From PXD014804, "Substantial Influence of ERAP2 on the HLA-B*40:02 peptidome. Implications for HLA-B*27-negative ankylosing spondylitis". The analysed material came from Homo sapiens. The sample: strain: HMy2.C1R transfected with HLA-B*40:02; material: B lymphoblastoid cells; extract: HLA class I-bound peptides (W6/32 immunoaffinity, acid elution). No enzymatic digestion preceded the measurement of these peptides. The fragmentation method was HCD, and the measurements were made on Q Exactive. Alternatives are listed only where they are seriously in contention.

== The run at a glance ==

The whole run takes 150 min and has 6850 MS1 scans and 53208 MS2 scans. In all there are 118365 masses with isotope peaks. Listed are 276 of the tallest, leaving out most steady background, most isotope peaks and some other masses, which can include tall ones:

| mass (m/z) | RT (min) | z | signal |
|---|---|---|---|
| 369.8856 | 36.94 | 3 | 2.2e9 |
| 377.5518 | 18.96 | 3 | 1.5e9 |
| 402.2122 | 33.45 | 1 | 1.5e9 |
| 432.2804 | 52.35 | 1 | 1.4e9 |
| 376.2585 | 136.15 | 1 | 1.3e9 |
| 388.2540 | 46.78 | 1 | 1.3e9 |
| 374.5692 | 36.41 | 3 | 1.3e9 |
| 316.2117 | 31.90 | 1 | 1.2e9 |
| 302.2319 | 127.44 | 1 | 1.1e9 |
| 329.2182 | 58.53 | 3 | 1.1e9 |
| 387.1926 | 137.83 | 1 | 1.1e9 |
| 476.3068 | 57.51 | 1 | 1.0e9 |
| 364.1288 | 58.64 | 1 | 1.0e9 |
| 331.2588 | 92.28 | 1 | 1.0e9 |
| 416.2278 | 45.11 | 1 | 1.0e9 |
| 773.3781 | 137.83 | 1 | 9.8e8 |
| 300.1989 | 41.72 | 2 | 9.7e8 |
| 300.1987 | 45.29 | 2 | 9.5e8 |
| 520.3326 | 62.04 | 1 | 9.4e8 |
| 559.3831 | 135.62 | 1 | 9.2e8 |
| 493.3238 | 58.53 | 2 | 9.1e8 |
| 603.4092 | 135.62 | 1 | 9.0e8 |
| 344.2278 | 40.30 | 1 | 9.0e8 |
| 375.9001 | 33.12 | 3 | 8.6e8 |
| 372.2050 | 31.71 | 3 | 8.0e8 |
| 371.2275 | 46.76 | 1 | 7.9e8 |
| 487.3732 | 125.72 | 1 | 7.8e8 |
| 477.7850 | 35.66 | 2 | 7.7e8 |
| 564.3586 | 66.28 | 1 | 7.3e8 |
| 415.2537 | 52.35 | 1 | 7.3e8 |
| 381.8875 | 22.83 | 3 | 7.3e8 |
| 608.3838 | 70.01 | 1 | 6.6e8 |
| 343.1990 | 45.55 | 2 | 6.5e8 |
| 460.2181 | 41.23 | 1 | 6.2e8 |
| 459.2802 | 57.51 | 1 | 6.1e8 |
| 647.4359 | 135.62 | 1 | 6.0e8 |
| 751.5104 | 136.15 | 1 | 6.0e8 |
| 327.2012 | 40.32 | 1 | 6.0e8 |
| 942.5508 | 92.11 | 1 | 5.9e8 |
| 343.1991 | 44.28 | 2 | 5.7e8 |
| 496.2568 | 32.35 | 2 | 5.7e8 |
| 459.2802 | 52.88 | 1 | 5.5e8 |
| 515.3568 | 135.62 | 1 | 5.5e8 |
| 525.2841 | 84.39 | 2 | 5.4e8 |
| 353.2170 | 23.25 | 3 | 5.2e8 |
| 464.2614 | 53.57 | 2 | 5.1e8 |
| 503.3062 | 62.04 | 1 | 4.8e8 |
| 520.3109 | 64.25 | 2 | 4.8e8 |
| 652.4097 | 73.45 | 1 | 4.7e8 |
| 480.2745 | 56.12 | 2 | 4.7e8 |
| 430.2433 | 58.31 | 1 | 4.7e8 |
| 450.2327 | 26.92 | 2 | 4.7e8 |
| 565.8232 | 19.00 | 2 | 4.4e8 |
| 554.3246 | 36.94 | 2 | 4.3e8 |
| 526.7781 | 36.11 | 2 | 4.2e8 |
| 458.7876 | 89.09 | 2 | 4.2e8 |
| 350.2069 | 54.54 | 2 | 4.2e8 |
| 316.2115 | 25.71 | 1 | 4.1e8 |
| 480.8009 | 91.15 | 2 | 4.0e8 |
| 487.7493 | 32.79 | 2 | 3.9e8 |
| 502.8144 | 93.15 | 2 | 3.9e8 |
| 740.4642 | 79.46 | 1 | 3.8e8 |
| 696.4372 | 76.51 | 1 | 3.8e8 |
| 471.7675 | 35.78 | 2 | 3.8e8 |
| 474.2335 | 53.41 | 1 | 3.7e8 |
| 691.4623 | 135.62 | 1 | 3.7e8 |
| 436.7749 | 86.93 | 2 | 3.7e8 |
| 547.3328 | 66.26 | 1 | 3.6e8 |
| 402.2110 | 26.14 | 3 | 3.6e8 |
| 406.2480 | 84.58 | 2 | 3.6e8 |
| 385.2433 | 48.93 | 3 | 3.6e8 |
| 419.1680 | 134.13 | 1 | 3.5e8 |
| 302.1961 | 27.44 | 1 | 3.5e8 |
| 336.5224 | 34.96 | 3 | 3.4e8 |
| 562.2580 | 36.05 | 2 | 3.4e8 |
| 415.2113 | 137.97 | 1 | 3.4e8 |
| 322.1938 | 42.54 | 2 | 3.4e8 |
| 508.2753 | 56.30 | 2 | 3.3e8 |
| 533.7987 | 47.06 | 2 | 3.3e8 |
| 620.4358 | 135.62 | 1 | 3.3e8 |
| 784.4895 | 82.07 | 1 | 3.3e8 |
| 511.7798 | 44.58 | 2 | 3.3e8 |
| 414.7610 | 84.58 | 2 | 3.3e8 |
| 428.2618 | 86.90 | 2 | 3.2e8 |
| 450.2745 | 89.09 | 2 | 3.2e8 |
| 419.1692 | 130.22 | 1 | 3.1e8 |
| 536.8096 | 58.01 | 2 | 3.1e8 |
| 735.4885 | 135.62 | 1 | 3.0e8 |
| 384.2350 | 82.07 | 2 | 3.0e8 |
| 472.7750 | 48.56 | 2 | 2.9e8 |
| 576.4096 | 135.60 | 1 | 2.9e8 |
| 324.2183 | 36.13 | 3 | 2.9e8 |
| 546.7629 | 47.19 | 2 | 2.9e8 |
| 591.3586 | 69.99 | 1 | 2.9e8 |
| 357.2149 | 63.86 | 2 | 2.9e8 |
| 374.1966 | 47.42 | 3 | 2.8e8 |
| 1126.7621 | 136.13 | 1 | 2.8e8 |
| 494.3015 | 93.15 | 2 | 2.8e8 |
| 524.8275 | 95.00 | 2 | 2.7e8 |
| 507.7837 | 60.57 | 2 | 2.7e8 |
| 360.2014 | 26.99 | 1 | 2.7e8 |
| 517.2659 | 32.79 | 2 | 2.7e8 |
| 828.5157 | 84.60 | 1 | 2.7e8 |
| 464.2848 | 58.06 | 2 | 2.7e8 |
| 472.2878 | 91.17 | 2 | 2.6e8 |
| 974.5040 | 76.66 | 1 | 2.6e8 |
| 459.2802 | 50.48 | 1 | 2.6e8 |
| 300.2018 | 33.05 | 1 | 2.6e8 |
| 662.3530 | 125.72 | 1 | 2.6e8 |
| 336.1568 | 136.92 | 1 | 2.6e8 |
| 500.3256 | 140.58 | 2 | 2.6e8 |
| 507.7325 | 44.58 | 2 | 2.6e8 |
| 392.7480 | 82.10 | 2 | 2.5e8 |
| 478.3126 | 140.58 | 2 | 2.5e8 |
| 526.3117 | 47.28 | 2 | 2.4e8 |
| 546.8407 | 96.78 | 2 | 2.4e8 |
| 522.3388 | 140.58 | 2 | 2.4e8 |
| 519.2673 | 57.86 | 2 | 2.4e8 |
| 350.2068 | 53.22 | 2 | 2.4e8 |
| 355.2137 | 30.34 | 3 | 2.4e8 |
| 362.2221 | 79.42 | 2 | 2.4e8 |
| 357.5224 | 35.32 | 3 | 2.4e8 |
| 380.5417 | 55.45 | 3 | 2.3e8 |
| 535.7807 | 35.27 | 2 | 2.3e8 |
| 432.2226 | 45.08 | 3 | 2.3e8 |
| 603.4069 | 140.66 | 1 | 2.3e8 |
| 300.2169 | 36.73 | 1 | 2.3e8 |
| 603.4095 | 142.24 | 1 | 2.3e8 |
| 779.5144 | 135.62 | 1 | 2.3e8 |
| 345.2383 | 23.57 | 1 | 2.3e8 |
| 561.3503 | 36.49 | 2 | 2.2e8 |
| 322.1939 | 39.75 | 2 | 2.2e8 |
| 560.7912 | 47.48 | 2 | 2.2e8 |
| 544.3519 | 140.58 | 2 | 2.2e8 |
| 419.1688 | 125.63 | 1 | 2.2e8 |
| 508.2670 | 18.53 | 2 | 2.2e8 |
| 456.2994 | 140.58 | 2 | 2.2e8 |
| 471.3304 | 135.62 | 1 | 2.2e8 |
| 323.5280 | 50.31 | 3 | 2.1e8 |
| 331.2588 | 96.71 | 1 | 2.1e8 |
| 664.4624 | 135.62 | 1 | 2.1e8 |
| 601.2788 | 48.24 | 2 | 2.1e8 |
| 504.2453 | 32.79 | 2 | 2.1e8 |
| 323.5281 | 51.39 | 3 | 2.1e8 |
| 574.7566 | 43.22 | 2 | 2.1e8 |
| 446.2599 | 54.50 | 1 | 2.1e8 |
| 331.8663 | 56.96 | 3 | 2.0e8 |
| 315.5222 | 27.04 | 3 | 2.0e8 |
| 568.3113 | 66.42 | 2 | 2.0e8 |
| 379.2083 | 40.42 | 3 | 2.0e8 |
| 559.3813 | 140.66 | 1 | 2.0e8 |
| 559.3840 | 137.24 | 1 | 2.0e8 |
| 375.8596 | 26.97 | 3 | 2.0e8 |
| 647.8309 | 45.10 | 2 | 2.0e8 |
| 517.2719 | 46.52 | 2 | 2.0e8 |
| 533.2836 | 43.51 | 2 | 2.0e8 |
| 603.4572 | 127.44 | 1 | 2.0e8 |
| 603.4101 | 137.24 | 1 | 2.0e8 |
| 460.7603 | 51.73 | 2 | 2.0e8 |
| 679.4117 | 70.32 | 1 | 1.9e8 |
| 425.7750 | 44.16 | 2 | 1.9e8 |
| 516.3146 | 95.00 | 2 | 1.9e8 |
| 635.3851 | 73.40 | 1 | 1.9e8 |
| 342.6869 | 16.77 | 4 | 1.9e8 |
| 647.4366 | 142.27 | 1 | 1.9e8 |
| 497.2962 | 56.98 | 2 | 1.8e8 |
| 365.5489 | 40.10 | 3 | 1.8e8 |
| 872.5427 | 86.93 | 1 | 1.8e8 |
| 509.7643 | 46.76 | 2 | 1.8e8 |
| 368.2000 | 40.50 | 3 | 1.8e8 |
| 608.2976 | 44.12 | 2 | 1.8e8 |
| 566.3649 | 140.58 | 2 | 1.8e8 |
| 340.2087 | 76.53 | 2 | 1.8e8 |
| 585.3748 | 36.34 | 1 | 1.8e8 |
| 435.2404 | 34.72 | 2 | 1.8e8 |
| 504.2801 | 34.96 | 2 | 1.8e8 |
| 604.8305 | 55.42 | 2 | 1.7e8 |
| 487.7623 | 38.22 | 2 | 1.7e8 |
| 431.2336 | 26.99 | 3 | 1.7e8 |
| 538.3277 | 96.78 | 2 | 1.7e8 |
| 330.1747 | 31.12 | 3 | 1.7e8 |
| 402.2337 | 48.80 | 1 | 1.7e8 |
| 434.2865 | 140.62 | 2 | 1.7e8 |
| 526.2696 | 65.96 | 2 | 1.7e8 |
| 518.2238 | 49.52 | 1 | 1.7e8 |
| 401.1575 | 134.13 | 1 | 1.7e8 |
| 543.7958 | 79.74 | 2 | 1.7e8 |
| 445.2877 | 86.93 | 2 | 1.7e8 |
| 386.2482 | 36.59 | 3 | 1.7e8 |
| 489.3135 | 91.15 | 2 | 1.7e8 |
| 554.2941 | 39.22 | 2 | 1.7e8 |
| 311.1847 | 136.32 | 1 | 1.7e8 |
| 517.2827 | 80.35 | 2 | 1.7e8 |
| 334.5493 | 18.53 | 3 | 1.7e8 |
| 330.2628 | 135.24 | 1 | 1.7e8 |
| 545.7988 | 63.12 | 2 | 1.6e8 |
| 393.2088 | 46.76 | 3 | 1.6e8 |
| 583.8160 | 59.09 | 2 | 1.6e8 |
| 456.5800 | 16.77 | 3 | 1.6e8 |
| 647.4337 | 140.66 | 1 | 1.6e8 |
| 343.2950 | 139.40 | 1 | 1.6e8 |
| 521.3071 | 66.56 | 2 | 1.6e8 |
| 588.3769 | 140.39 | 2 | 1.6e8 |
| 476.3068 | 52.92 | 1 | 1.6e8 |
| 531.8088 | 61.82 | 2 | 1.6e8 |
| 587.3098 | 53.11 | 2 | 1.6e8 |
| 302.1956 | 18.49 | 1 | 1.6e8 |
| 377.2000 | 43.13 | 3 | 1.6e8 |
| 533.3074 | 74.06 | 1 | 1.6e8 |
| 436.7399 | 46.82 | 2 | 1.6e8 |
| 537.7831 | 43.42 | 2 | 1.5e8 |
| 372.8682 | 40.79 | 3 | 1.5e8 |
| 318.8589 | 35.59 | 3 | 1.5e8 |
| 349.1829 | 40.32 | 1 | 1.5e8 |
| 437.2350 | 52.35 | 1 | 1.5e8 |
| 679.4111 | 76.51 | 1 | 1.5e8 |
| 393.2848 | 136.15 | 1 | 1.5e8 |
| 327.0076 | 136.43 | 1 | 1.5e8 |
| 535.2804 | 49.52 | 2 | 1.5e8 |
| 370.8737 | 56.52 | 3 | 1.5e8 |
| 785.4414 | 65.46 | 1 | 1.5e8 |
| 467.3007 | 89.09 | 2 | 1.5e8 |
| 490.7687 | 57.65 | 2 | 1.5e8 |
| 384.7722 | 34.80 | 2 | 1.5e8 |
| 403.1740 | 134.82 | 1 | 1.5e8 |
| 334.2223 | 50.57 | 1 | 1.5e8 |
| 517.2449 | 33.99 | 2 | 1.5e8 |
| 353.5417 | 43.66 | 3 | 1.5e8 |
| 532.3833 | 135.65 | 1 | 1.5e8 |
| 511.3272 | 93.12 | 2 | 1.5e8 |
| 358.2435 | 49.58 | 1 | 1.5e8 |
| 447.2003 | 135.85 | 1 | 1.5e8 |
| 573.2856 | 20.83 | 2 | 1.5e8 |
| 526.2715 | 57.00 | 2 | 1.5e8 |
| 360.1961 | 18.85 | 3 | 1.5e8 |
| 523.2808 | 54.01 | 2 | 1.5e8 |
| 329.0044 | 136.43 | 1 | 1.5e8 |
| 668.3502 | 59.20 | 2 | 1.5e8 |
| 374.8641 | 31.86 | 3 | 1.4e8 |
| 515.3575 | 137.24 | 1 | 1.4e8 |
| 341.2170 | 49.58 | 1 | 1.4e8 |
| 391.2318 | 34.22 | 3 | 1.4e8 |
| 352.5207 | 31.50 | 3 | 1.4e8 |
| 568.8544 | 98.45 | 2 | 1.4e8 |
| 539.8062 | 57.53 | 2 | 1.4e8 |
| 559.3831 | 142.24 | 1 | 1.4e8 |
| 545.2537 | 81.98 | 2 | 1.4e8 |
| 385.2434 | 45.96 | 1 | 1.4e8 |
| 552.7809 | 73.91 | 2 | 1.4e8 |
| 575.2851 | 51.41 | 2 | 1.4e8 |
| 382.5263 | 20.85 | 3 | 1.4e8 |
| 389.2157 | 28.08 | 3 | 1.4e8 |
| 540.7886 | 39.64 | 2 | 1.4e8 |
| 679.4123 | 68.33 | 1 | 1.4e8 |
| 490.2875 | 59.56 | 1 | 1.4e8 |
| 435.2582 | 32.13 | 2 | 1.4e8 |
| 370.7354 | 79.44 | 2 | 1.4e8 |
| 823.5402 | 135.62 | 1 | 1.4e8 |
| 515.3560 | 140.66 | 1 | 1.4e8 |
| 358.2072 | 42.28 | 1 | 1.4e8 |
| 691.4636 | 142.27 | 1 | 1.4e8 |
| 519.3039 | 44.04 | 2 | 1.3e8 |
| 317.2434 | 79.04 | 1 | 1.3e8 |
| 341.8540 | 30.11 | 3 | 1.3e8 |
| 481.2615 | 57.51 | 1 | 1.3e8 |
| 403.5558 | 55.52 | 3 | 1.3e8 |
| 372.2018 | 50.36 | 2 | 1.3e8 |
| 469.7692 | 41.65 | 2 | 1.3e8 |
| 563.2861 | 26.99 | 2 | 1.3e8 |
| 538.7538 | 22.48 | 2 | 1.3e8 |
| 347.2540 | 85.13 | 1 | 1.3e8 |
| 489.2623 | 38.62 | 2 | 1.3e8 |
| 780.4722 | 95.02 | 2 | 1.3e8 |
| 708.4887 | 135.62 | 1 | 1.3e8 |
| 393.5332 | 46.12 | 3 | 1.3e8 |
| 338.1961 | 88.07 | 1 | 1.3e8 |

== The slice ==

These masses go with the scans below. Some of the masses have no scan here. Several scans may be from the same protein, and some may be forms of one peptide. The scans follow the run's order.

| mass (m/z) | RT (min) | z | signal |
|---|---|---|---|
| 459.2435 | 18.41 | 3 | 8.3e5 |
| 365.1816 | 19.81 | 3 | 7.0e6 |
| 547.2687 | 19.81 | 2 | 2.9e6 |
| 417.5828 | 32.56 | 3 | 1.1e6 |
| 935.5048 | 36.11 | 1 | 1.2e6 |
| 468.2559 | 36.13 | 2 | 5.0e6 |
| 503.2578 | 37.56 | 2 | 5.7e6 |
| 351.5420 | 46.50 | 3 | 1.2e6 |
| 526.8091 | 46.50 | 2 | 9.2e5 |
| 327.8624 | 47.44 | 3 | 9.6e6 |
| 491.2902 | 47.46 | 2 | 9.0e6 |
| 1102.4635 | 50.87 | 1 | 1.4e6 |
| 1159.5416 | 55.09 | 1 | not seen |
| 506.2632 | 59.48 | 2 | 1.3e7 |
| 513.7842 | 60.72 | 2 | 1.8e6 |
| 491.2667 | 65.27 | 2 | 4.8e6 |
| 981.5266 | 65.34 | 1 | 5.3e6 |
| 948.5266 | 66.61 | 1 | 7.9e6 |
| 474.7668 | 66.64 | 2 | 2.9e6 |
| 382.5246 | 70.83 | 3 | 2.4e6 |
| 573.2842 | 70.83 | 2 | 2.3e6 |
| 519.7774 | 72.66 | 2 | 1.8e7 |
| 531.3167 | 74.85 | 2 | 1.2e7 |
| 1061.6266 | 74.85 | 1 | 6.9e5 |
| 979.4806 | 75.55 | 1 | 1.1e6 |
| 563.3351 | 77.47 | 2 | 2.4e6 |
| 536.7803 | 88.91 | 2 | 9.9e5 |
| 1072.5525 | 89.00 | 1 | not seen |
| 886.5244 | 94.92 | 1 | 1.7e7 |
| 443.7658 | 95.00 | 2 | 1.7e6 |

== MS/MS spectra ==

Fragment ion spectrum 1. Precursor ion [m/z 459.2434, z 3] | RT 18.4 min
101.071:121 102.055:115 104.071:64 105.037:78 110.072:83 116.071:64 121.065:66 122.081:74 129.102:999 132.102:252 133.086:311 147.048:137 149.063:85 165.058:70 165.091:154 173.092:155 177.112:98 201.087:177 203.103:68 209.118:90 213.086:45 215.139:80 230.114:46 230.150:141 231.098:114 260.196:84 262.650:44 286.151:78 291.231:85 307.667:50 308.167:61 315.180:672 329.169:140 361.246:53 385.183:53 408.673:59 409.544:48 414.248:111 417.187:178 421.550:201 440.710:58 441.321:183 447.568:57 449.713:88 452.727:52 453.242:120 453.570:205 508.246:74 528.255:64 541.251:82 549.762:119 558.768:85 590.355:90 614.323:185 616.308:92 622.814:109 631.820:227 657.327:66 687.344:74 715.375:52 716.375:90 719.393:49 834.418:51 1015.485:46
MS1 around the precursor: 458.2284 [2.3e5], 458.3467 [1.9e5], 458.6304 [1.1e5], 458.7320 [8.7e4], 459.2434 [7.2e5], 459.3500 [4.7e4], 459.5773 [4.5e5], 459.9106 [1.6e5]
Peptide call: REKQDETQTKI (almost certain, 99%)
Protein: Catenin alpha-1 (CTNNA1, P35221)
What each peak is:
ion	m/z
y1	132.102
parent-NH3+++	453.570
b5++	329.169
imm. Q	101.071
parent-H2O+++	453.242
b9-H2O++	549.762
imm. E	102.055
b3	414.248
b10++	622.814
y5	590.355
b9++	558.768
y2	260.196
b2	286.151
b8++	508.246
b5	657.327
y3	361.246
b6-NH3++	385.183
y7	834.418
y6	719.393
b8	1015.485
b4-H2O++	262.650

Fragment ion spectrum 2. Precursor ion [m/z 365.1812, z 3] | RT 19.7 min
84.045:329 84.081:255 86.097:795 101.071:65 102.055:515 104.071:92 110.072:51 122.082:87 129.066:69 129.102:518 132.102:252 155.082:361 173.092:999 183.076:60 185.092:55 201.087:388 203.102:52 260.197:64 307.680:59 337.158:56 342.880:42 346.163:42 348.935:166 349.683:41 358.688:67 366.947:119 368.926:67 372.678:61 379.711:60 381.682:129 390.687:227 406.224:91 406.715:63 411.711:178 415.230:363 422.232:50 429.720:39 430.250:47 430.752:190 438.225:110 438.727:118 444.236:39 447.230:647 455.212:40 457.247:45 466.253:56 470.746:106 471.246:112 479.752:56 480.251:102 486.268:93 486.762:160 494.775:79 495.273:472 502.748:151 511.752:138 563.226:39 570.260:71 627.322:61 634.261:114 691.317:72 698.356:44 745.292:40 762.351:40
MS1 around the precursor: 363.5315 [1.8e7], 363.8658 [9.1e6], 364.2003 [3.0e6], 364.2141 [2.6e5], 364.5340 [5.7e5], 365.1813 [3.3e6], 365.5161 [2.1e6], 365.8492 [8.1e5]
Peptide call: AEAGSRM(+15.99)DKL (almost certain, 99%)
Protein: Catenin alpha-1 (CTNNA1, P35221) (or a close relative)
What each peak is:
ion	m/z
a2	173.092
imm. L/I	86.097
y8++	447.230
imm. E	102.055
b2	201.087
y8-CH4SO++	415.230
imm. E-H2O	84.045
imm. K-NH3	84.081
y1	132.102
y7++	411.711
y9-H2O++	502.748
y9++	511.752
y8-H2O++ 13C	438.727
y8-H2O++	438.225
y2	260.197
y7-CH4SO++	379.711
b2-H2O	183.076
y9-CH4SO++	479.752

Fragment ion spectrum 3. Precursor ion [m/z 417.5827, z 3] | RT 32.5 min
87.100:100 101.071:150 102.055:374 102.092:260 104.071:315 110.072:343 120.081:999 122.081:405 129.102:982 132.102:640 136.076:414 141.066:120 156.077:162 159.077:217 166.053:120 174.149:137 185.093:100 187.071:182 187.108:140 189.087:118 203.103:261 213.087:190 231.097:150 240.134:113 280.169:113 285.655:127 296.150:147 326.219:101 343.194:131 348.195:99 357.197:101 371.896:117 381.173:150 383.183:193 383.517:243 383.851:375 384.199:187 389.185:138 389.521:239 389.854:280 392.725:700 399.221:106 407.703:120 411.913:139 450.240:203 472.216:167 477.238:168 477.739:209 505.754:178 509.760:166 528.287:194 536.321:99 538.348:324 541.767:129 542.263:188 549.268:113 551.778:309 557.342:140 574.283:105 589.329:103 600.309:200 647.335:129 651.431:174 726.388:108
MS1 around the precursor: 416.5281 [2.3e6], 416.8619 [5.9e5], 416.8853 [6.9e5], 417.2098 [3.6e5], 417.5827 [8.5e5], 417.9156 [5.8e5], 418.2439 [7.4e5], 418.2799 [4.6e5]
Peptide call: REGEKLIRLH (more likely than not, 80%)
Protein: Interferon-induced GTP-binding protein Mx1 (MX1, P20591), if the peptide is right
What each peak is:
ion	m/z
imm. E	102.055
imm. H	110.072
y4	538.348
b5	600.309
y5	651.431
b4	472.216
y1	156.077
parent-NH3+++	411.913
b6++	357.197
y5++	326.219
b6-H2O++	348.195

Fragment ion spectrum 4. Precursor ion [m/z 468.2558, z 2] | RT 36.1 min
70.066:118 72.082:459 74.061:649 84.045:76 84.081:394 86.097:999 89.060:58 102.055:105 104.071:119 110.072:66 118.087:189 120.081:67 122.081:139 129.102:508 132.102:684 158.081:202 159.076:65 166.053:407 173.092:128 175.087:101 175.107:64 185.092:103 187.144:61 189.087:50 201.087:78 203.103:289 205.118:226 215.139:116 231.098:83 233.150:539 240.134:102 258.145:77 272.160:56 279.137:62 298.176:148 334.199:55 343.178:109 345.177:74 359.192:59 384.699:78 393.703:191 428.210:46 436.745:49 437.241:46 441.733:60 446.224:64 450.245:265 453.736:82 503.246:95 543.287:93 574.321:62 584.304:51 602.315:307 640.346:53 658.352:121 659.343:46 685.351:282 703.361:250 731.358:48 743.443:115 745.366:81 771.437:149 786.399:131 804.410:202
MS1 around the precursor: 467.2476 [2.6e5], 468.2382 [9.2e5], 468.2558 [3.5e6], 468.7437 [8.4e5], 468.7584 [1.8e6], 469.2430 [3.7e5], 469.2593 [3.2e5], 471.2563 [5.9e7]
Peptide call: KESTGVTTL (almost certain, 99%)
Protein: Solute carrier family 53 member 1 (XPR1, Q9UBH6)
What each peak is:
ion	m/z
imm. L/I	86.097
y1	132.102
imm. T	74.061
y2	233.150
imm. V	72.082
imm. K-NH3	84.081
b6	602.315
int(TT)	203.103
b7-H2O	685.351
b7	703.361
b8	804.410
b8-H2O++	393.703
b8-H2O	786.399
y2-H2O	215.139
b7-H2O++	343.178
imm. E	102.055
int(TT-H2O)	185.092
b2-H2O	240.134
b5	503.246
b2	258.145
imm. E-H2O	84.045
b3	345.177
int(TG)	159.076
int(TT-CO)	175.107
b4	446.224
a6	574.321
int(TGVT)	359.192
y3	334.199
b6-H2O	584.304
int(ST)	189.087
b4-H2O	428.210

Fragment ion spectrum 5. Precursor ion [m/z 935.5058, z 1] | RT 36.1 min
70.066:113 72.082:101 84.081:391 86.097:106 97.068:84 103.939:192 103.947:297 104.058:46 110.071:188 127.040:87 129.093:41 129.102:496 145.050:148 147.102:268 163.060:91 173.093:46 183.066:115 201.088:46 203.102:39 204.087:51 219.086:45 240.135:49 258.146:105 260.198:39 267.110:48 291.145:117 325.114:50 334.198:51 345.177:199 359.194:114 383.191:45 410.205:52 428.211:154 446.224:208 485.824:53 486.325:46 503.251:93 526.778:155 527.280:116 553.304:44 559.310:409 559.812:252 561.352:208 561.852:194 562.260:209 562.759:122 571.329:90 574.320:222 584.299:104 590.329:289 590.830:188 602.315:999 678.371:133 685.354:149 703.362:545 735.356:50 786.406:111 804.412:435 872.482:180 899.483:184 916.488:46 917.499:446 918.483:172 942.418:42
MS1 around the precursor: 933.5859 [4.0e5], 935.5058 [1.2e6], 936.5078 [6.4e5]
The same neutral mass as scan 4, in a different charge state and at about the same time. Shared peaks include scan 4's b2, b3, b4, b5, b6, b7, b8 and y3.
Peptide call: KESTGVTTL (almost certain, 99%)
Protein: Solute carrier family 53 member 1 (XPR1, Q9UBH6)
What each peak is:
ion	m/z
b6	602.315
b7	703.362
parent-H2O	917.499
b8	804.412
imm. K-NH3	84.081
a6	574.320
b4	446.224
b3	345.177
parent-NH3	918.483
b4-H2O	428.211
b7-H2O	685.354
y7	678.371
int(TGVT)	359.194
b8-H2O	786.406
imm. L/I	86.097
b2	258.146
b6-H2O	584.299
imm. V	72.082
b5	503.251
y3	334.198

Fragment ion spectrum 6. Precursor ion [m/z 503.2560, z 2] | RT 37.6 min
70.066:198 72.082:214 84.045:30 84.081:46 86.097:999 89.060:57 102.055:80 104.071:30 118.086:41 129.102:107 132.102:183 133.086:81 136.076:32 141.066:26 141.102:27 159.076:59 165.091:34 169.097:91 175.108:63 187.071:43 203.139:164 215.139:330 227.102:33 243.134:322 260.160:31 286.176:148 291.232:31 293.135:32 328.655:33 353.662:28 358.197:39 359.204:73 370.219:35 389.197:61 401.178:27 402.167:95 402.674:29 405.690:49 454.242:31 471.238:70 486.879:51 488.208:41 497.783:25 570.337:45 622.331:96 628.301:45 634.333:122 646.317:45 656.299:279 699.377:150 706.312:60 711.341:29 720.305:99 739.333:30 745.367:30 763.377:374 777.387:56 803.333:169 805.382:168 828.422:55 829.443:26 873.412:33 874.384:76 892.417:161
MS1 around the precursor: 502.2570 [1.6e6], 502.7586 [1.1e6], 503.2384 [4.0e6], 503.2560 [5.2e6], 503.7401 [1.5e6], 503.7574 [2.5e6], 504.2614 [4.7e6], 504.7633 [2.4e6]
Peptide call: IEEGM(+15.99)RVGV (almost certain, 99%)
Protein: 26S proteasome regulatory subunit 7 (PSMC2, P35998)
What each peak is:
ion	m/z
imm. L/I	86.097
y7	763.377
a2	215.139
b2	243.134
imm. V	72.082
y8	892.417
y7-CH4SO	699.377
y6	634.333
imm. E	102.055
y2	175.108
int(EG-CO)	159.076
y8-CH4SO	828.422
y6-CH4SO	570.337
int(EG)	187.071
y1	118.086
imm. E-H2O	84.045
y7-H2O	745.367

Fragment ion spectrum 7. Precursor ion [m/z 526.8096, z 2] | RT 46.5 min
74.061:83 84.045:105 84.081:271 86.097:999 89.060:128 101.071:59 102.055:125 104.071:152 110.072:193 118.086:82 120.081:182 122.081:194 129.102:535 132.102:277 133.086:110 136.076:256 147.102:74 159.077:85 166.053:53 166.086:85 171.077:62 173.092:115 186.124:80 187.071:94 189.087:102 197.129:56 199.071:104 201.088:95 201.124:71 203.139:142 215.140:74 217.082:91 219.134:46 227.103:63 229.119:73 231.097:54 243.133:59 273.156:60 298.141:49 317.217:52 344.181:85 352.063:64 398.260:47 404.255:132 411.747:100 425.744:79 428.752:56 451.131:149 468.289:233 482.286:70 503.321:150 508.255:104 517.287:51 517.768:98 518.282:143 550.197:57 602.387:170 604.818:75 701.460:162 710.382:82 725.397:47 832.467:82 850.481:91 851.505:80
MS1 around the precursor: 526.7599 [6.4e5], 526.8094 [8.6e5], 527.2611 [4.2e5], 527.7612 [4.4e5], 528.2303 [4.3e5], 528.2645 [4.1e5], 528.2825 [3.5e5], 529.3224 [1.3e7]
Peptide call: GEAHLKTILA (almost certain, 98%)
Protein: Deoxyribose-phosphate aldolase (DERA, Q9Y315)
What each peak is:
ion	m/z
imm. L/I	86.097
imm. K-NH3	84.081
imm. H	110.072
y2	203.139
imm. E	102.055
imm. E-H2O	84.045
b5	508.255
b2	187.071
b8	850.481
a2	159.077
imm. T	74.061
b8-H2O	832.467
b8++	425.744
b9++	482.286
y7++	398.260

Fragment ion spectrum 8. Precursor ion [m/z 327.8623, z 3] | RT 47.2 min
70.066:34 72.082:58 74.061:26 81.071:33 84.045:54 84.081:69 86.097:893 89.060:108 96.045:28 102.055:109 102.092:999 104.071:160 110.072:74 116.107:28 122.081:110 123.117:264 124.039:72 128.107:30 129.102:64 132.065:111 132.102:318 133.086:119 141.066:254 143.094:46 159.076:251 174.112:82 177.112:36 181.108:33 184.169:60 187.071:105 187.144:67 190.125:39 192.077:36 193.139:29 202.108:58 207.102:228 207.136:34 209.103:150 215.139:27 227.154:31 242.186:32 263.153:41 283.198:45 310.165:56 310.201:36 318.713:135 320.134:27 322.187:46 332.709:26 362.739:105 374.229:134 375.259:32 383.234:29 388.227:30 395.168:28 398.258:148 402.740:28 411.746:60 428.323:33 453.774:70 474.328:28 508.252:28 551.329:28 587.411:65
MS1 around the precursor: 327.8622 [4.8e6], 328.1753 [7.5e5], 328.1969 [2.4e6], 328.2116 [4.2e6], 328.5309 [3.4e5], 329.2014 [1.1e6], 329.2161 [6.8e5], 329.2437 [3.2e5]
Against scan 7, the neutral mass is about 71.04 Da lighter. Recurring here: scan 7's b2 and b5. Shifted by that mass, divided by the ion's charge: scan 7's y2 to 132.102 (y1 here), y7++ to 362.739 (y6++ here).
Peptide call: GEAHLKTIL (almost certain, 99%)
Protein: Deoxyribose-phosphate aldolase (DERA, Q9Y315)
What each peak is:
ion	m/z
imm. L/I	86.097
y1	132.102
a2	159.076
y7++	398.258
imm. E	102.055
b2	187.071
y6++	362.739
imm. H	110.072
y8-H2O++	453.774
imm. K-NH3	84.081
y5	587.411
b6-NH3++	310.165
imm. E-H2O	84.045
parent-NH3+++	322.187
y4	474.328
b5	508.252
b4	395.168
imm. T	74.061

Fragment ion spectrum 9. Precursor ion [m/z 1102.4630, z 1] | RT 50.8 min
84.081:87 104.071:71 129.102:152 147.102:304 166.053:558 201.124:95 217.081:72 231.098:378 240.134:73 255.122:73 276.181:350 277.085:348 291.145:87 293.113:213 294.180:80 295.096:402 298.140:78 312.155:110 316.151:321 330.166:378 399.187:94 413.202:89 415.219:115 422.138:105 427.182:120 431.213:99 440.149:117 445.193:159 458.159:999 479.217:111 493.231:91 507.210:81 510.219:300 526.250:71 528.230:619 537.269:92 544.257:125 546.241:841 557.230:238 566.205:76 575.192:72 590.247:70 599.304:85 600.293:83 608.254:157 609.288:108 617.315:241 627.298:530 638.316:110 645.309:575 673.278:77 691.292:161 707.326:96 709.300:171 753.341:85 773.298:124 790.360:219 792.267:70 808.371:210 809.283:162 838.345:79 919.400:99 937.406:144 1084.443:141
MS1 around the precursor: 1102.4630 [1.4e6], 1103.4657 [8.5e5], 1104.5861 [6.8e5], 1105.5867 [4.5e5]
Peptide call: TEVTDVYEM(+15.99) (almost certain, 99%)
Protein: Coiled-coil domain-containing protein 28B (CCDC28B, Q9BUN5)
What each peak is:
ion	m/z
y3	458.159
b5	546.241
b5-H2O	528.230
b6	645.309
y1	166.053
b6-H2O	627.298
y2	295.096
b2	231.098
b3	330.166
y2-H2O	277.085
int(VTD)	316.151
a6	617.315
y4	557.230
b7-H2O	790.360
int(YE)	293.113
b7	808.371
y6-CH4SO	709.300
int(EVTD)	445.193
y5-CH4SO	608.254
b8	937.406
parent-H2O	1084.443
y6	773.298
y3-H2O	440.149
int(VTDV)	415.219
int(TDVY)	479.217
b4	431.213
b8-H2O	919.400
int(VT)	201.124
y4-CH4SO	493.231
b4-H2O	413.202
int(DVYE)	507.210
int(VTD-H2O)	298.140
int(TD)	217.081

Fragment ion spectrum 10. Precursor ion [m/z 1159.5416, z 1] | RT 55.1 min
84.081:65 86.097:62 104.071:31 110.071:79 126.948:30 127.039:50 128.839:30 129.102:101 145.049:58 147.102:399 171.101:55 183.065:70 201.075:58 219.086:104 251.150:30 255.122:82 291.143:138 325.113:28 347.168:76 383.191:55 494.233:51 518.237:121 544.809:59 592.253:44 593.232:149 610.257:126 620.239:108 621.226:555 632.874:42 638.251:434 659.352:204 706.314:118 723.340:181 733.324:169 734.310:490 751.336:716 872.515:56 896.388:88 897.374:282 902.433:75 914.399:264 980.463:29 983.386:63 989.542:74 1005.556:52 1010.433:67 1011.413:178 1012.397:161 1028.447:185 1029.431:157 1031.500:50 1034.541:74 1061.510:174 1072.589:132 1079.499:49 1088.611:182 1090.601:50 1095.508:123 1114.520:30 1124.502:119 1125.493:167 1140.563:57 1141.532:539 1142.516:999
Peptide call: QENEHIYNL (almost certain, 99%)
Protein: PAT complex subunit CCDC47 (CCDC47, Q96A33)
What each peak is:
ion	m/z
parent-NH3	1142.516
b6	751.336
b5-NH3	621.226
parent-H2O	1141.532
b6-NH3	734.310
b5	638.251
b7-NH3	897.374
b7	914.399
y5	659.352
b8	1028.447
a6	723.340
b8-NH3	1011.413
b6-H2O	733.324
a5	610.257
b5-H2O	620.239
b7-H2O	896.388
imm. H	110.071
y7	902.433
b8-H2O	1010.433
imm. L/I	86.097
int(NEHI)	494.233
int(HI)	251.150

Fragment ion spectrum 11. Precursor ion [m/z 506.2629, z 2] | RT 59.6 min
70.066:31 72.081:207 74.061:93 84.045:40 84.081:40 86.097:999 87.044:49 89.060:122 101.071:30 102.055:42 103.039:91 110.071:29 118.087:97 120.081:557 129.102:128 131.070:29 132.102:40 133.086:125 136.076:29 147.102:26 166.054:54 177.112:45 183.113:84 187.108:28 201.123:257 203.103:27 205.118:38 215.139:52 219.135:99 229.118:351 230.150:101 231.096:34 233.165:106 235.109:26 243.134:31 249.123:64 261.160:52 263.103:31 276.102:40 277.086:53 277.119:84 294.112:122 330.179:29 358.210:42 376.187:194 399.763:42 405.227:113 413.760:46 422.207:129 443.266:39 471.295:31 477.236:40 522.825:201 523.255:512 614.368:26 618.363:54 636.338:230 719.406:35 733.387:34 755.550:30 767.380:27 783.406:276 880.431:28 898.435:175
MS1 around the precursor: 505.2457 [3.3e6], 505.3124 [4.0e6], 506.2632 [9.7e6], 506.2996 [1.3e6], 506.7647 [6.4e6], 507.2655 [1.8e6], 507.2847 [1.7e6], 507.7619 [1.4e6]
Peptide call: IDFLTKQM(+15.99) (almost certain, 99%)
Protein: Prefoldin subunit 5 (PFDN5, Q99471)
What each peak is:
ion	m/z
imm. L/I	86.097
imm. F	120.081
y4	523.255
b2	229.118
y6	783.406
a2	201.123
y5	636.338
b3	376.187
y7	898.435
y3	422.207
y2	294.112
int(FL-CO)	233.165
int(TK)	230.150
imm. T	74.061
y1	166.054
y2-NH3	277.086
int(LT)	215.139
int(FL)	261.160
y3-CH4SO	358.210
y1-CH4SO	102.055
y2-H2O	276.102
imm. K-NH3	84.081
imm. Q-NH3	84.045
int(DFLT)	477.236
y6-CH4SO	719.406
int(DF)	263.103
int(LTKQ)	471.295
imm. Q	101.071
y7-H2O	880.431
int(DF-CO)	235.109

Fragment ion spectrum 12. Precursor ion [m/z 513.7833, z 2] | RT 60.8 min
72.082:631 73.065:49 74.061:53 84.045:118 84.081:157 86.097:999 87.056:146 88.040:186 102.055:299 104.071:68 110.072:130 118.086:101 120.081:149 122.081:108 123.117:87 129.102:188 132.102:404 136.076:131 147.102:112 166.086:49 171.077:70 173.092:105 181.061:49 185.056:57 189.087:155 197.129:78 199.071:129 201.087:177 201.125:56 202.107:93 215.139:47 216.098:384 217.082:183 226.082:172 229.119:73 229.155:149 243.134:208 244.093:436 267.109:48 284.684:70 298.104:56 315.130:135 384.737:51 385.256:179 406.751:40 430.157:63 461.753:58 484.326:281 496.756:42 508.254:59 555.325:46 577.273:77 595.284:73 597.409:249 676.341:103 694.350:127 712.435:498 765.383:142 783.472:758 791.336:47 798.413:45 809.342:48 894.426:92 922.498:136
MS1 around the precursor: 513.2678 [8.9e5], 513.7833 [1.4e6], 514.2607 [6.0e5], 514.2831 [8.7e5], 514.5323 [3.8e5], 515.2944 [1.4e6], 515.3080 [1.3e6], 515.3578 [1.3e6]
Peptide call: NEADLVRPL (almost certain, 99%)
Protein: Protein SON (SON, P18583)
What each peak is:
ion	m/z
imm. L/I	86.097
y7	783.472
imm. V	72.082
y6	712.435
b2	244.093
y1	132.102
a2	216.098
imm. E	102.055
y4	484.326
y5	597.409
imm. D	88.040
y3	385.256
int(EA)	201.087
b2-H2O	226.082
y2	229.155
a1	87.056
b3	315.130
imm. E-H2O	84.045
int(EA-CO)	173.092
int(DL)	229.119
b4	430.157
b3-NH3	298.104
int(DL-CO)	201.125
b7	798.413

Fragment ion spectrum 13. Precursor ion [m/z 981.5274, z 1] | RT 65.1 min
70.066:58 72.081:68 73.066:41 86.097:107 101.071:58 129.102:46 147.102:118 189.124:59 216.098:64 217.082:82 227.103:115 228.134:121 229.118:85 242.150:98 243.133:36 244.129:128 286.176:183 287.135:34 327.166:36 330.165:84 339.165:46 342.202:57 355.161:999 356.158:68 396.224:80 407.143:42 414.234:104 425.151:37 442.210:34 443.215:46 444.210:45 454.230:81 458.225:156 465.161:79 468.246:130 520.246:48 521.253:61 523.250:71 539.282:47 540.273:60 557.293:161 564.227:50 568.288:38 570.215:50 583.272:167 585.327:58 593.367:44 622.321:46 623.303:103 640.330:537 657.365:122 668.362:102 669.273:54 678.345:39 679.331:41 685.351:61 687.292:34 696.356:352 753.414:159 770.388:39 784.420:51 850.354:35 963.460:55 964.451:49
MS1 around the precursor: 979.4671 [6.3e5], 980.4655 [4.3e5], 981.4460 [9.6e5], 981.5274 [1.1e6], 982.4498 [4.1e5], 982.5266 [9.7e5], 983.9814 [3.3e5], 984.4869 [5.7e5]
Peptide call: VELPEQPAV (almost certain, 99%)
Protein: Protein SON (SON, P18583)
What each peak is:
ion	m/z
int(PEQ)	355.161
y6	640.330
b6	696.356
y3	286.176
y7	753.414
int(LPEQ)	468.246
imm. L/I	86.097
y4	414.234
y6-NH3	623.303
a6	668.362
b2	229.118
y4-H2O	396.224
int(PEQPA)	523.250
imm. V	72.081
y2	189.124
imm. P	70.066
imm. Q	101.071
b3	342.202
y6-H2O	622.321
b6-NH3	679.331
b6-H2O	678.345

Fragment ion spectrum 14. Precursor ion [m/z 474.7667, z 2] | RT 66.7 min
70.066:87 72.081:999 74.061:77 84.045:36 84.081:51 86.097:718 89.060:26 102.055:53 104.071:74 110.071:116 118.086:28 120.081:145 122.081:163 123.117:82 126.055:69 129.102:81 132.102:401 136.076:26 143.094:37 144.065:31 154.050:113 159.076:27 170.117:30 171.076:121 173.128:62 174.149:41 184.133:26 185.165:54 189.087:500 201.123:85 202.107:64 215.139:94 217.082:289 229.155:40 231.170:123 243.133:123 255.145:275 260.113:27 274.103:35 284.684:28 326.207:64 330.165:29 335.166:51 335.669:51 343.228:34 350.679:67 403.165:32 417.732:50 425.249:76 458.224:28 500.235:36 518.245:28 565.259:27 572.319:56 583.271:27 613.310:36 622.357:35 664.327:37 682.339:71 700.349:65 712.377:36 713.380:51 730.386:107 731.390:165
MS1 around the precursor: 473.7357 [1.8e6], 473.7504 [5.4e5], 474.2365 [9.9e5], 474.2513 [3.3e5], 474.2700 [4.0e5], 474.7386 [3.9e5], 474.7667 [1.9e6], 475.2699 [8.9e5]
Peptide call: LESSTVTVL (highly likely, 95%)
Protein: Protein SON (SON, P18583)
What each peak is:
ion	m/z
imm. V	72.081
imm. L/I	86.097
y1	132.102
b2	243.133
y2	231.170
a2	215.139
imm. T	74.061
b7-H2O	700.349
imm. E	102.055
imm. E-H2O	84.045
b5-H2O	500.235
b3	330.165
b5	518.245
Looks chimeric with: SEGTFGIHV (2+), giving y1 118.086, b2 217.082, y2 255.145, b3 274.103, y4 425.249, y5 572.319, y7 730.386

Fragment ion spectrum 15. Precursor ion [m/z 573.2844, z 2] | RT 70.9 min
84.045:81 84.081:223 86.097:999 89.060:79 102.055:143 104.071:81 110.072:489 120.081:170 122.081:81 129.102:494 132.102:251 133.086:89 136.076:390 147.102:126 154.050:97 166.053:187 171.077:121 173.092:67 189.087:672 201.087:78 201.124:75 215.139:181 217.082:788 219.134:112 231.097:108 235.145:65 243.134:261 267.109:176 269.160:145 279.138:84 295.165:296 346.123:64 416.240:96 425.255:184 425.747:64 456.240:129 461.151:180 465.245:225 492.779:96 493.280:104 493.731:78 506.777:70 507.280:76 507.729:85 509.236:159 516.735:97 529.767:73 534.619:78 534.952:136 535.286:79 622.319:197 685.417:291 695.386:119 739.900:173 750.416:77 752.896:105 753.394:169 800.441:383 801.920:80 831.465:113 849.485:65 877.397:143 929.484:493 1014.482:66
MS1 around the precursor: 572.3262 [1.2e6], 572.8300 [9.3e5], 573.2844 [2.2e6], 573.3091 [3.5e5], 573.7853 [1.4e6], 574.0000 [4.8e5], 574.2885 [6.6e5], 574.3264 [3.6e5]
Peptide call: SEEDIFRHL (almost certain, 99%)
Protein: DNA-directed DNA/RNA polymerase mu (POLM, Q9NP87)
What each peak is:
ion	m/z
imm. L/I	86.097
b2	217.082
a2	189.087
y7	929.484
imm. H	110.072
y6	800.441
y5	685.417
y1	132.102
y7++	465.245
b4	461.151
imm. F	120.081
y2	269.160
imm. E	102.055
b7	877.397
y7-H2O++	456.240
imm. E-H2O	84.045
y8++	529.767
b3	346.123

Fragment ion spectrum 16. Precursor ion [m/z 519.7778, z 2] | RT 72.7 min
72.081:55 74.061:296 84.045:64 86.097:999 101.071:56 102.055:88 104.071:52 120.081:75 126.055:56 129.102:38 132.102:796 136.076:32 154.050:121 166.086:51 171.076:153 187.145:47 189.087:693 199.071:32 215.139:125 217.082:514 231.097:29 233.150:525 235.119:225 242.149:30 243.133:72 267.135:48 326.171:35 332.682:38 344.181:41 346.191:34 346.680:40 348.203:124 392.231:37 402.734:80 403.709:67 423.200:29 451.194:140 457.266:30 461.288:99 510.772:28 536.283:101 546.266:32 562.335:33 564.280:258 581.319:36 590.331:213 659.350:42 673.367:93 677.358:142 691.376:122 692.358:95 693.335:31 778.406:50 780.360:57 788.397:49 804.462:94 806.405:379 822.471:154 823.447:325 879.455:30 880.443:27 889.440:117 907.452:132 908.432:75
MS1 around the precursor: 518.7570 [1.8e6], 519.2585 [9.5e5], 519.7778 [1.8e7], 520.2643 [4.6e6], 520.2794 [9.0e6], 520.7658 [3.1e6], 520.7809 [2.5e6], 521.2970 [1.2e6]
Peptide call: SEPHILETL (almost certain, 99%)
Protein: Protein SON (SON, P18583)
What each peak is:
ion	m/z
imm. L/I	86.097
y1	132.102
a2	189.087
y2	233.150
b2	217.082
b7	806.405
imm. T	74.061
b5	564.280
int(PH)	235.119
int(PHILE)	590.331
y7	822.471
b6	677.358
b4	451.194
b8	907.452
y2-H2O	215.139
int(PHI)	348.203
int(PHILET)	691.376
b8-H2O	889.440
a5	536.283
int(PHIL)	461.288
y7-H2O	804.462
imm. E	102.055
y7-H2O++	402.734
int(LE)	243.133
b7++	403.709
imm. E-H2O	84.045
a7	778.406
b7-H2O	788.397
b6-H2O	659.350
y3-H2O	344.181
b5-H2O	546.266
b2-H2O	199.071
y4-H2O	457.266
a8	879.455
a4	423.200
int(ET)	231.097
parent-H2O++	510.772

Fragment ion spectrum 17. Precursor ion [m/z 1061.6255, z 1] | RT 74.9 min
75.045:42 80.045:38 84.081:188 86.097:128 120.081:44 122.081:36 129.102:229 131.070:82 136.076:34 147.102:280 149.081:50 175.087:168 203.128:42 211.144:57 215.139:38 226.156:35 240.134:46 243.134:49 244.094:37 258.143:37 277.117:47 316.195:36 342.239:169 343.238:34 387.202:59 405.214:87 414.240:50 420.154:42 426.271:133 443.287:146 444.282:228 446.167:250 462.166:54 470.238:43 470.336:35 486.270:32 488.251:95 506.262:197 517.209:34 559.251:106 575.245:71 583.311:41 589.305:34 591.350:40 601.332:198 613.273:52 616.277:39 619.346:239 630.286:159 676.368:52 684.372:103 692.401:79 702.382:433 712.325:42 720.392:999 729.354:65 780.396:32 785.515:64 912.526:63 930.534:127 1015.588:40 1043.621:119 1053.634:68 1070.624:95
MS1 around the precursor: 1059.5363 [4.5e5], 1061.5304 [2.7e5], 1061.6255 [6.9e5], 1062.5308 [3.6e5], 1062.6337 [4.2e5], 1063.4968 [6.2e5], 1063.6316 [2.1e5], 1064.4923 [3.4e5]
Peptide call: FEKTLTPII (almost certain, 99%)
Protein: Programmed cell death protein 4 (PDCD4, Q53EL6)
What each peak is:
ion	m/z
b6	720.392
b6-H2O	702.382
b5	619.346
int(KTLT)	444.282
b5-H2O	601.332
b4	506.262
imm. K-NH3	84.081
y3	342.239
y4	443.287
imm. L/I	86.097
b8	930.534
parent-H2O	1043.621
b4-H2O	488.251
b3	405.214
a6	692.401
y7	785.515
b8-H2O	912.526
int(PI)	211.144
b2	277.117
int(EK-H2O)	240.134
imm. F	120.081
a5	591.350
int(TL)	215.139
int(EK)	258.143

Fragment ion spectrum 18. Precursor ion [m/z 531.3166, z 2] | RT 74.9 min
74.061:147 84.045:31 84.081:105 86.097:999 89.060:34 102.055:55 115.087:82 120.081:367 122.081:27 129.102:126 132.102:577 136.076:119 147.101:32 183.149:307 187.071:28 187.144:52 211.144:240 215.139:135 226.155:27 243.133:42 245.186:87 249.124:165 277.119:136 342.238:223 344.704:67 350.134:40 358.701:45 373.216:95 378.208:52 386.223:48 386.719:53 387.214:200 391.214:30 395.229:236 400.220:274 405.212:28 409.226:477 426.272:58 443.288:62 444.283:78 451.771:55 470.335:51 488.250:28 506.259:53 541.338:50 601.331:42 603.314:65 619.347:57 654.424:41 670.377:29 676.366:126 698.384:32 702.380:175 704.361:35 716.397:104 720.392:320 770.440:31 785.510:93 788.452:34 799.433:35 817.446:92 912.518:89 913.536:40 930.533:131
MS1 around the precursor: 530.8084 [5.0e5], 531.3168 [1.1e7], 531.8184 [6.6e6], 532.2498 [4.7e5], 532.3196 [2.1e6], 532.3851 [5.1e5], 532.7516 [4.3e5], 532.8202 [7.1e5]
The same neutral mass as scan 17, at another charge and at about the same time. The peaks in common include scan 17's b3, b4, b5, b6, b8, y3, y4 and y7.
Peptide call: FEKTLTPII (almost certain, 99%)
Protein: Programmed cell death protein 4 (PDCD4, Q53EL6)
What each peak is:
ion	m/z
imm. L/I	86.097
y1	132.102
b7++	409.226
imm. F	120.081
b6	720.392
int(PI-CO)	183.149
b7-H2O++	400.220
int(PI)	211.144
y3	342.238
b6-H2O	702.380
a2	249.124
imm. T	74.061
b2	277.119
int(TL)	215.139
b8	930.533
imm. K-NH3	84.081
y7	785.510
b7	817.446
b8-H2O	912.518
y2	245.186
int(KTLT)	444.283
y4	443.288
b5	619.347
imm. E	102.055
b4	506.259
int(TL-CO)	187.144
b5-H2O	601.331
b7-H2O	799.433
imm. E-H2O	84.045
b4-H2O	488.250
b3	405.212

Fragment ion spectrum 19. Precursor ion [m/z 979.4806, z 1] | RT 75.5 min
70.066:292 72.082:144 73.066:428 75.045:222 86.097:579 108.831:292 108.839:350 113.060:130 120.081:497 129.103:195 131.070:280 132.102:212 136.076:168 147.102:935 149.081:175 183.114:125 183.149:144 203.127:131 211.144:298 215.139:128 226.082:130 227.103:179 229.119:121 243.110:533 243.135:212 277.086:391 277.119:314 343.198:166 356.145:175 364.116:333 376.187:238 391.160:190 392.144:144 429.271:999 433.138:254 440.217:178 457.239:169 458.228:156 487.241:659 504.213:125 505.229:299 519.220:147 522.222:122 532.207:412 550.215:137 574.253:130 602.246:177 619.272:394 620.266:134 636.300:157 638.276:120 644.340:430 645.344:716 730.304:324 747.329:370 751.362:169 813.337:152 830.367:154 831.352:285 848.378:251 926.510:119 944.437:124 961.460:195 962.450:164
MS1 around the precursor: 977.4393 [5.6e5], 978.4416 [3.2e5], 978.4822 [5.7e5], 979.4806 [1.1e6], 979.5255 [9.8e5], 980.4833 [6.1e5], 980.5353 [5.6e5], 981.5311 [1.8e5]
Peptide call: LDFENQTL (highly likely, 90%)
Protein: Caprin-1 (CAPRIN1, Q14444)
What each peak is:
ion	m/z
imm. L/I	86.097
imm. F	120.081
b5	619.272
b6	747.329
b6-NH3	730.304
b4	505.229
b7-NH3	831.352
b7	848.378
b3	376.187
y1	132.102
parent-H2O	961.460
int(FEN)	391.160
b5-NH3	602.246
y6	751.362
y4-H2O	457.239
y3-H2O	343.198
parent-NH3	962.450
y4-NH3	458.228
b7-H2O	830.367
int(FENQ)	519.220
int(DFE)	392.144
y2-H2O	215.139
b2	229.119

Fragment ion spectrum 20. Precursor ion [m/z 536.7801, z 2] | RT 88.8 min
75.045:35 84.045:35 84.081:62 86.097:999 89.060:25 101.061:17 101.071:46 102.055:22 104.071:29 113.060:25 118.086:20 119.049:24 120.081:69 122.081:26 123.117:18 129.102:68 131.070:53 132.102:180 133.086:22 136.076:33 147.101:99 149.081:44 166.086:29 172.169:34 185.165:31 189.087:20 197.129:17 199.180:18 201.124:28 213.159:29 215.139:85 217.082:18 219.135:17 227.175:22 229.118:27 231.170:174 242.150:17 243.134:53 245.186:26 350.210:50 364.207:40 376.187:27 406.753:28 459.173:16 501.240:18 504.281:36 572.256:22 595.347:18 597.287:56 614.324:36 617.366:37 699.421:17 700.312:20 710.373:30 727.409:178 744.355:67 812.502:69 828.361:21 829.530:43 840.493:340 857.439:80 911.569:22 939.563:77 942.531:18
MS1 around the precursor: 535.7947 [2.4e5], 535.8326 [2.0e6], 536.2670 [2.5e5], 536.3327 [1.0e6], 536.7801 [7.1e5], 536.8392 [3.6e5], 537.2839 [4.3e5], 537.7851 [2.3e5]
Peptide call: VEDDIQQLL (almost certain, 99%)
Protein: 26S proteasome regulatory subunit 7 (PSMC2, P35998)
What each peak is:
ion	m/z
imm. L/I	86.097
y1	132.102
imm. Q	101.071
imm. E-H2O	84.045
a2	201.124
b2	229.118
y2	245.186
b5	572.256
imm. E	102.055
y2-H2O	227.175
b6	700.312
b4	459.173
Looks chimeric with: SEQRLLIVL (2+), giving b2 217.082, y2 231.170, b4 501.240, b5 614.324, b6 727.409, b7 840.493, b8 939.563

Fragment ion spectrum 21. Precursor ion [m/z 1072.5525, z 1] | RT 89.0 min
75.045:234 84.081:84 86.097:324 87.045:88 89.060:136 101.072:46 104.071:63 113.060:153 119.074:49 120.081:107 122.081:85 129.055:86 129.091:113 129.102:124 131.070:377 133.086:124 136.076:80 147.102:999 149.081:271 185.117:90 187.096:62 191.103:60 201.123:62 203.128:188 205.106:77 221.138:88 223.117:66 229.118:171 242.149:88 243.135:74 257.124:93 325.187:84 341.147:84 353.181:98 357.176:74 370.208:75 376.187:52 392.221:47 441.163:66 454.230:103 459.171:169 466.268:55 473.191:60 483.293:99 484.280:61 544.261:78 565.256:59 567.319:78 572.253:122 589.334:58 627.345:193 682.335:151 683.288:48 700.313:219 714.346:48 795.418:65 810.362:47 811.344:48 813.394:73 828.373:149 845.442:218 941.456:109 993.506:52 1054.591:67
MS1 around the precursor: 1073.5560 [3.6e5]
Same neutral mass as scan 20, at another charge and at about the same time. Shared peaks include scan 20's b2, b4, b5 and b6.
Peptide call: VEDDIQQLL (almost certain, 99%)
Protein: 26S proteasome regulatory subunit 7 (PSMC2, P35998)
What each peak is:
ion	m/z
imm. L/I	86.097
b6	700.313
b2	229.118
b4	459.171
b7	828.373
b5	572.253
b8	941.456
y4-H2O	483.293
a5	544.261
int(IQQ)	370.208
int(DIQ)	357.176
b4-H2O	441.163
a2	201.123
y4-NH3	484.280
b6-NH3	683.288
b7-NH3	811.344
b7-H2O	810.362
imm. Q	101.072

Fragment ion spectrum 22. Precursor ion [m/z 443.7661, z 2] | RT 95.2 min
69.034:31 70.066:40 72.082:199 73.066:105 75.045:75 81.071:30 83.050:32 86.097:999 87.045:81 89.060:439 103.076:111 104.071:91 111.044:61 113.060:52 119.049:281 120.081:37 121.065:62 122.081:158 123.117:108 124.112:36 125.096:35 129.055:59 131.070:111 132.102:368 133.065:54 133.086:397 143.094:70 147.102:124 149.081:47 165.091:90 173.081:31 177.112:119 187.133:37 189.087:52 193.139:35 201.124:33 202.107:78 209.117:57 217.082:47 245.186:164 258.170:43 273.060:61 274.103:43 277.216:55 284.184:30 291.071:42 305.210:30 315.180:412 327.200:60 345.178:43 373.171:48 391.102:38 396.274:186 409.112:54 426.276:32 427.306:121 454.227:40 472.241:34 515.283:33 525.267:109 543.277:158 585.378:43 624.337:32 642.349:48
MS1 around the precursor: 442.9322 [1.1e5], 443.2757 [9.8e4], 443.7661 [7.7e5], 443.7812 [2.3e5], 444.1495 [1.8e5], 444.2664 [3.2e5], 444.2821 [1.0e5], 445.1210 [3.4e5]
Peptide call: SEGVVAVLL (almost certain, 99%)
Protein: Fatty acid synthase (FASN, P49327)
What each peak is:
ion	m/z
imm. L/I	86.097
y1	132.102
imm. V	72.082
y2	245.186
b6	543.277
b6-H2O	525.267
int(GVVA)	327.200
a2	189.087
b4	373.171
b7	642.349
b2	217.082
b3	274.103
a4	345.178
b5-H2O	454.227
b5	472.241
a6	515.283
b7-H2O	624.337

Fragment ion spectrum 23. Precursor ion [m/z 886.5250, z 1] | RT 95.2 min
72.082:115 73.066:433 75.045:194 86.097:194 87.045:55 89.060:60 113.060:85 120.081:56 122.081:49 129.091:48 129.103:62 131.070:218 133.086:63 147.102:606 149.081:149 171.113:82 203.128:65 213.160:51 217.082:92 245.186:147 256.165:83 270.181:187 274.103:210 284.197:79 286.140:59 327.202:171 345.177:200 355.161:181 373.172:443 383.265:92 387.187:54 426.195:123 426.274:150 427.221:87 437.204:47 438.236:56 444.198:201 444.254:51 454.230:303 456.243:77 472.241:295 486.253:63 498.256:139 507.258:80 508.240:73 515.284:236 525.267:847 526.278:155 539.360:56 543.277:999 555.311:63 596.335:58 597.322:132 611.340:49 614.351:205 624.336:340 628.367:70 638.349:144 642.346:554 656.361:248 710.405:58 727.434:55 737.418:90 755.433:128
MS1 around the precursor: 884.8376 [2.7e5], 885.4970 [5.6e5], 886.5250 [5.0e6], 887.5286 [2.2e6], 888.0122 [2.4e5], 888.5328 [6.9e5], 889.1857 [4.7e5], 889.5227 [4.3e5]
The same neutral mass as scan 22, at another charge and at about the same time. Shared peaks include that scan's b2, b3, b4, b5, b6, b7 and y2.
Peptide call: SEGVVAVLL (almost certain, 99%)
Protein: Fatty acid synthase (FASN, P49327)
What each peak is:
ion	m/z
b6	543.277
b6-H2O	525.267
b7	642.346
b4	373.172
b7-H2O	624.336
b5-H2O	454.230
b5	472.241
a6	515.284
b3	274.103
a7	614.351
a4	345.177
imm. L/I	86.097
int(VVA)	270.181
b4-H2O	355.161
int(GVVA)	327.202
y2	245.186
b8	755.433
imm. V	72.082
b2	217.082
int(VAVL)	383.265
b8-H2O	737.418
int(GVV)	256.165
int(VA)	171.113
int(AVL)	284.197
int(EGV)	286.140
a8	727.434
int(VL)	213.160

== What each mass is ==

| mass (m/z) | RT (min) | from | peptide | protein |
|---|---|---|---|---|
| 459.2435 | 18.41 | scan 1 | REKQDETQTKI | CTNNA1 |
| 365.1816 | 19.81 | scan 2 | AEAGSRM(+15.99)DKL | CTNNA1 (or a close relative) |
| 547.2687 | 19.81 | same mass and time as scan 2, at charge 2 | AEAGSRM(+15.99)DKL | CTNNA1 (or a close relative) |
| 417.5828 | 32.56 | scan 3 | REGEKLIRLH (uncertain) | MX1, if the peptide is right |
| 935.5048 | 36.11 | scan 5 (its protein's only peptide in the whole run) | KESTGVTTL | XPR1 (rests on one peptide) |
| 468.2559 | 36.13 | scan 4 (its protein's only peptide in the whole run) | KESTGVTTL | XPR1 (rests on one peptide) |
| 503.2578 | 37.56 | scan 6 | IEEGM(+15.99)RVGV | PSMC2 |
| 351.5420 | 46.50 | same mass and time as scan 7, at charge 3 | GEAHLKTILA | DERA |
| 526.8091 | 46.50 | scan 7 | GEAHLKTILA | DERA |
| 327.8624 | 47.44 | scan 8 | GEAHLKTIL | DERA |
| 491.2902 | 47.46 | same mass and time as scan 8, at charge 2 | GEAHLKTIL | DERA |
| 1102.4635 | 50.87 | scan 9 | TEVTDVYEM(+15.99) | CCDC28B |
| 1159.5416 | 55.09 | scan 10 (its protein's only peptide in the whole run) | QENEHIYNL | CCDC47 (rests on one peptide) |
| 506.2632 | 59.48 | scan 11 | IDFLTKQM(+15.99) | PFDN5 |
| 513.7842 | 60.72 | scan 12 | NEADLVRPL | SON |
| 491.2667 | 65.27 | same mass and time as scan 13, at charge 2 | VELPEQPAV | SON |
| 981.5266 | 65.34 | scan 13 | VELPEQPAV | SON |
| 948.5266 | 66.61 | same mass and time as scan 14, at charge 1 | LESSTVTVL | SON |
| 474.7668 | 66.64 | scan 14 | LESSTVTVL | SON |
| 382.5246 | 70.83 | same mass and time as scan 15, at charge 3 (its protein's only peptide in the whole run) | SEEDIFRHL | POLM (rests on one peptide) |
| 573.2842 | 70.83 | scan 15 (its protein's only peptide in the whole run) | SEEDIFRHL | POLM (rests on one peptide) |
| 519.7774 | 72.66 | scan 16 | SEPHILETL | SON |
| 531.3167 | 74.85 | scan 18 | FEKTLTPII | PDCD4 |
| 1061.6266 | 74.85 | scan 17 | FEKTLTPII | PDCD4 |
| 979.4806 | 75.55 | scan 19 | LDFENQTL | CAPRIN1 |
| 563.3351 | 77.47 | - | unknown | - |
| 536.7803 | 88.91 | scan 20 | VEDDIQQLL | PSMC2 |
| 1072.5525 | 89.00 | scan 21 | VEDDIQQLL | PSMC2 |
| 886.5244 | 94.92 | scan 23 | SEGVVAVLL | FASN |
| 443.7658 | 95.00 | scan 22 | SEGVVAVLL | FASN |

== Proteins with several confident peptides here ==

- Scans 1 and 2: 2 peptides of Catenin alpha-1 (CTNNA1, P35221). These scans cover residues 750-759 and 872-882 of its 906 residues. 1 of the peptides could also come from a close relative.
- Scans 6, 20 and 21: 2 peptides of 26S proteasome regulatory subunit 7 (PSMC2, P35998). These scans cover residues 48-56 and 134-142 of its 433 residues.
- Scans 7 and 8: 2 peptides of Deoxyribose-phosphate aldolase (DERA, Q9Y315). These scans cover residues 183-192 of its 318 residues.
- Scans 12, 13, 14 and 16: 4 peptides of Protein SON (SON, P18583). These scans cover residues 197-205, 489-497, 1368-1376 and 1729-1737 of its 2426 residues.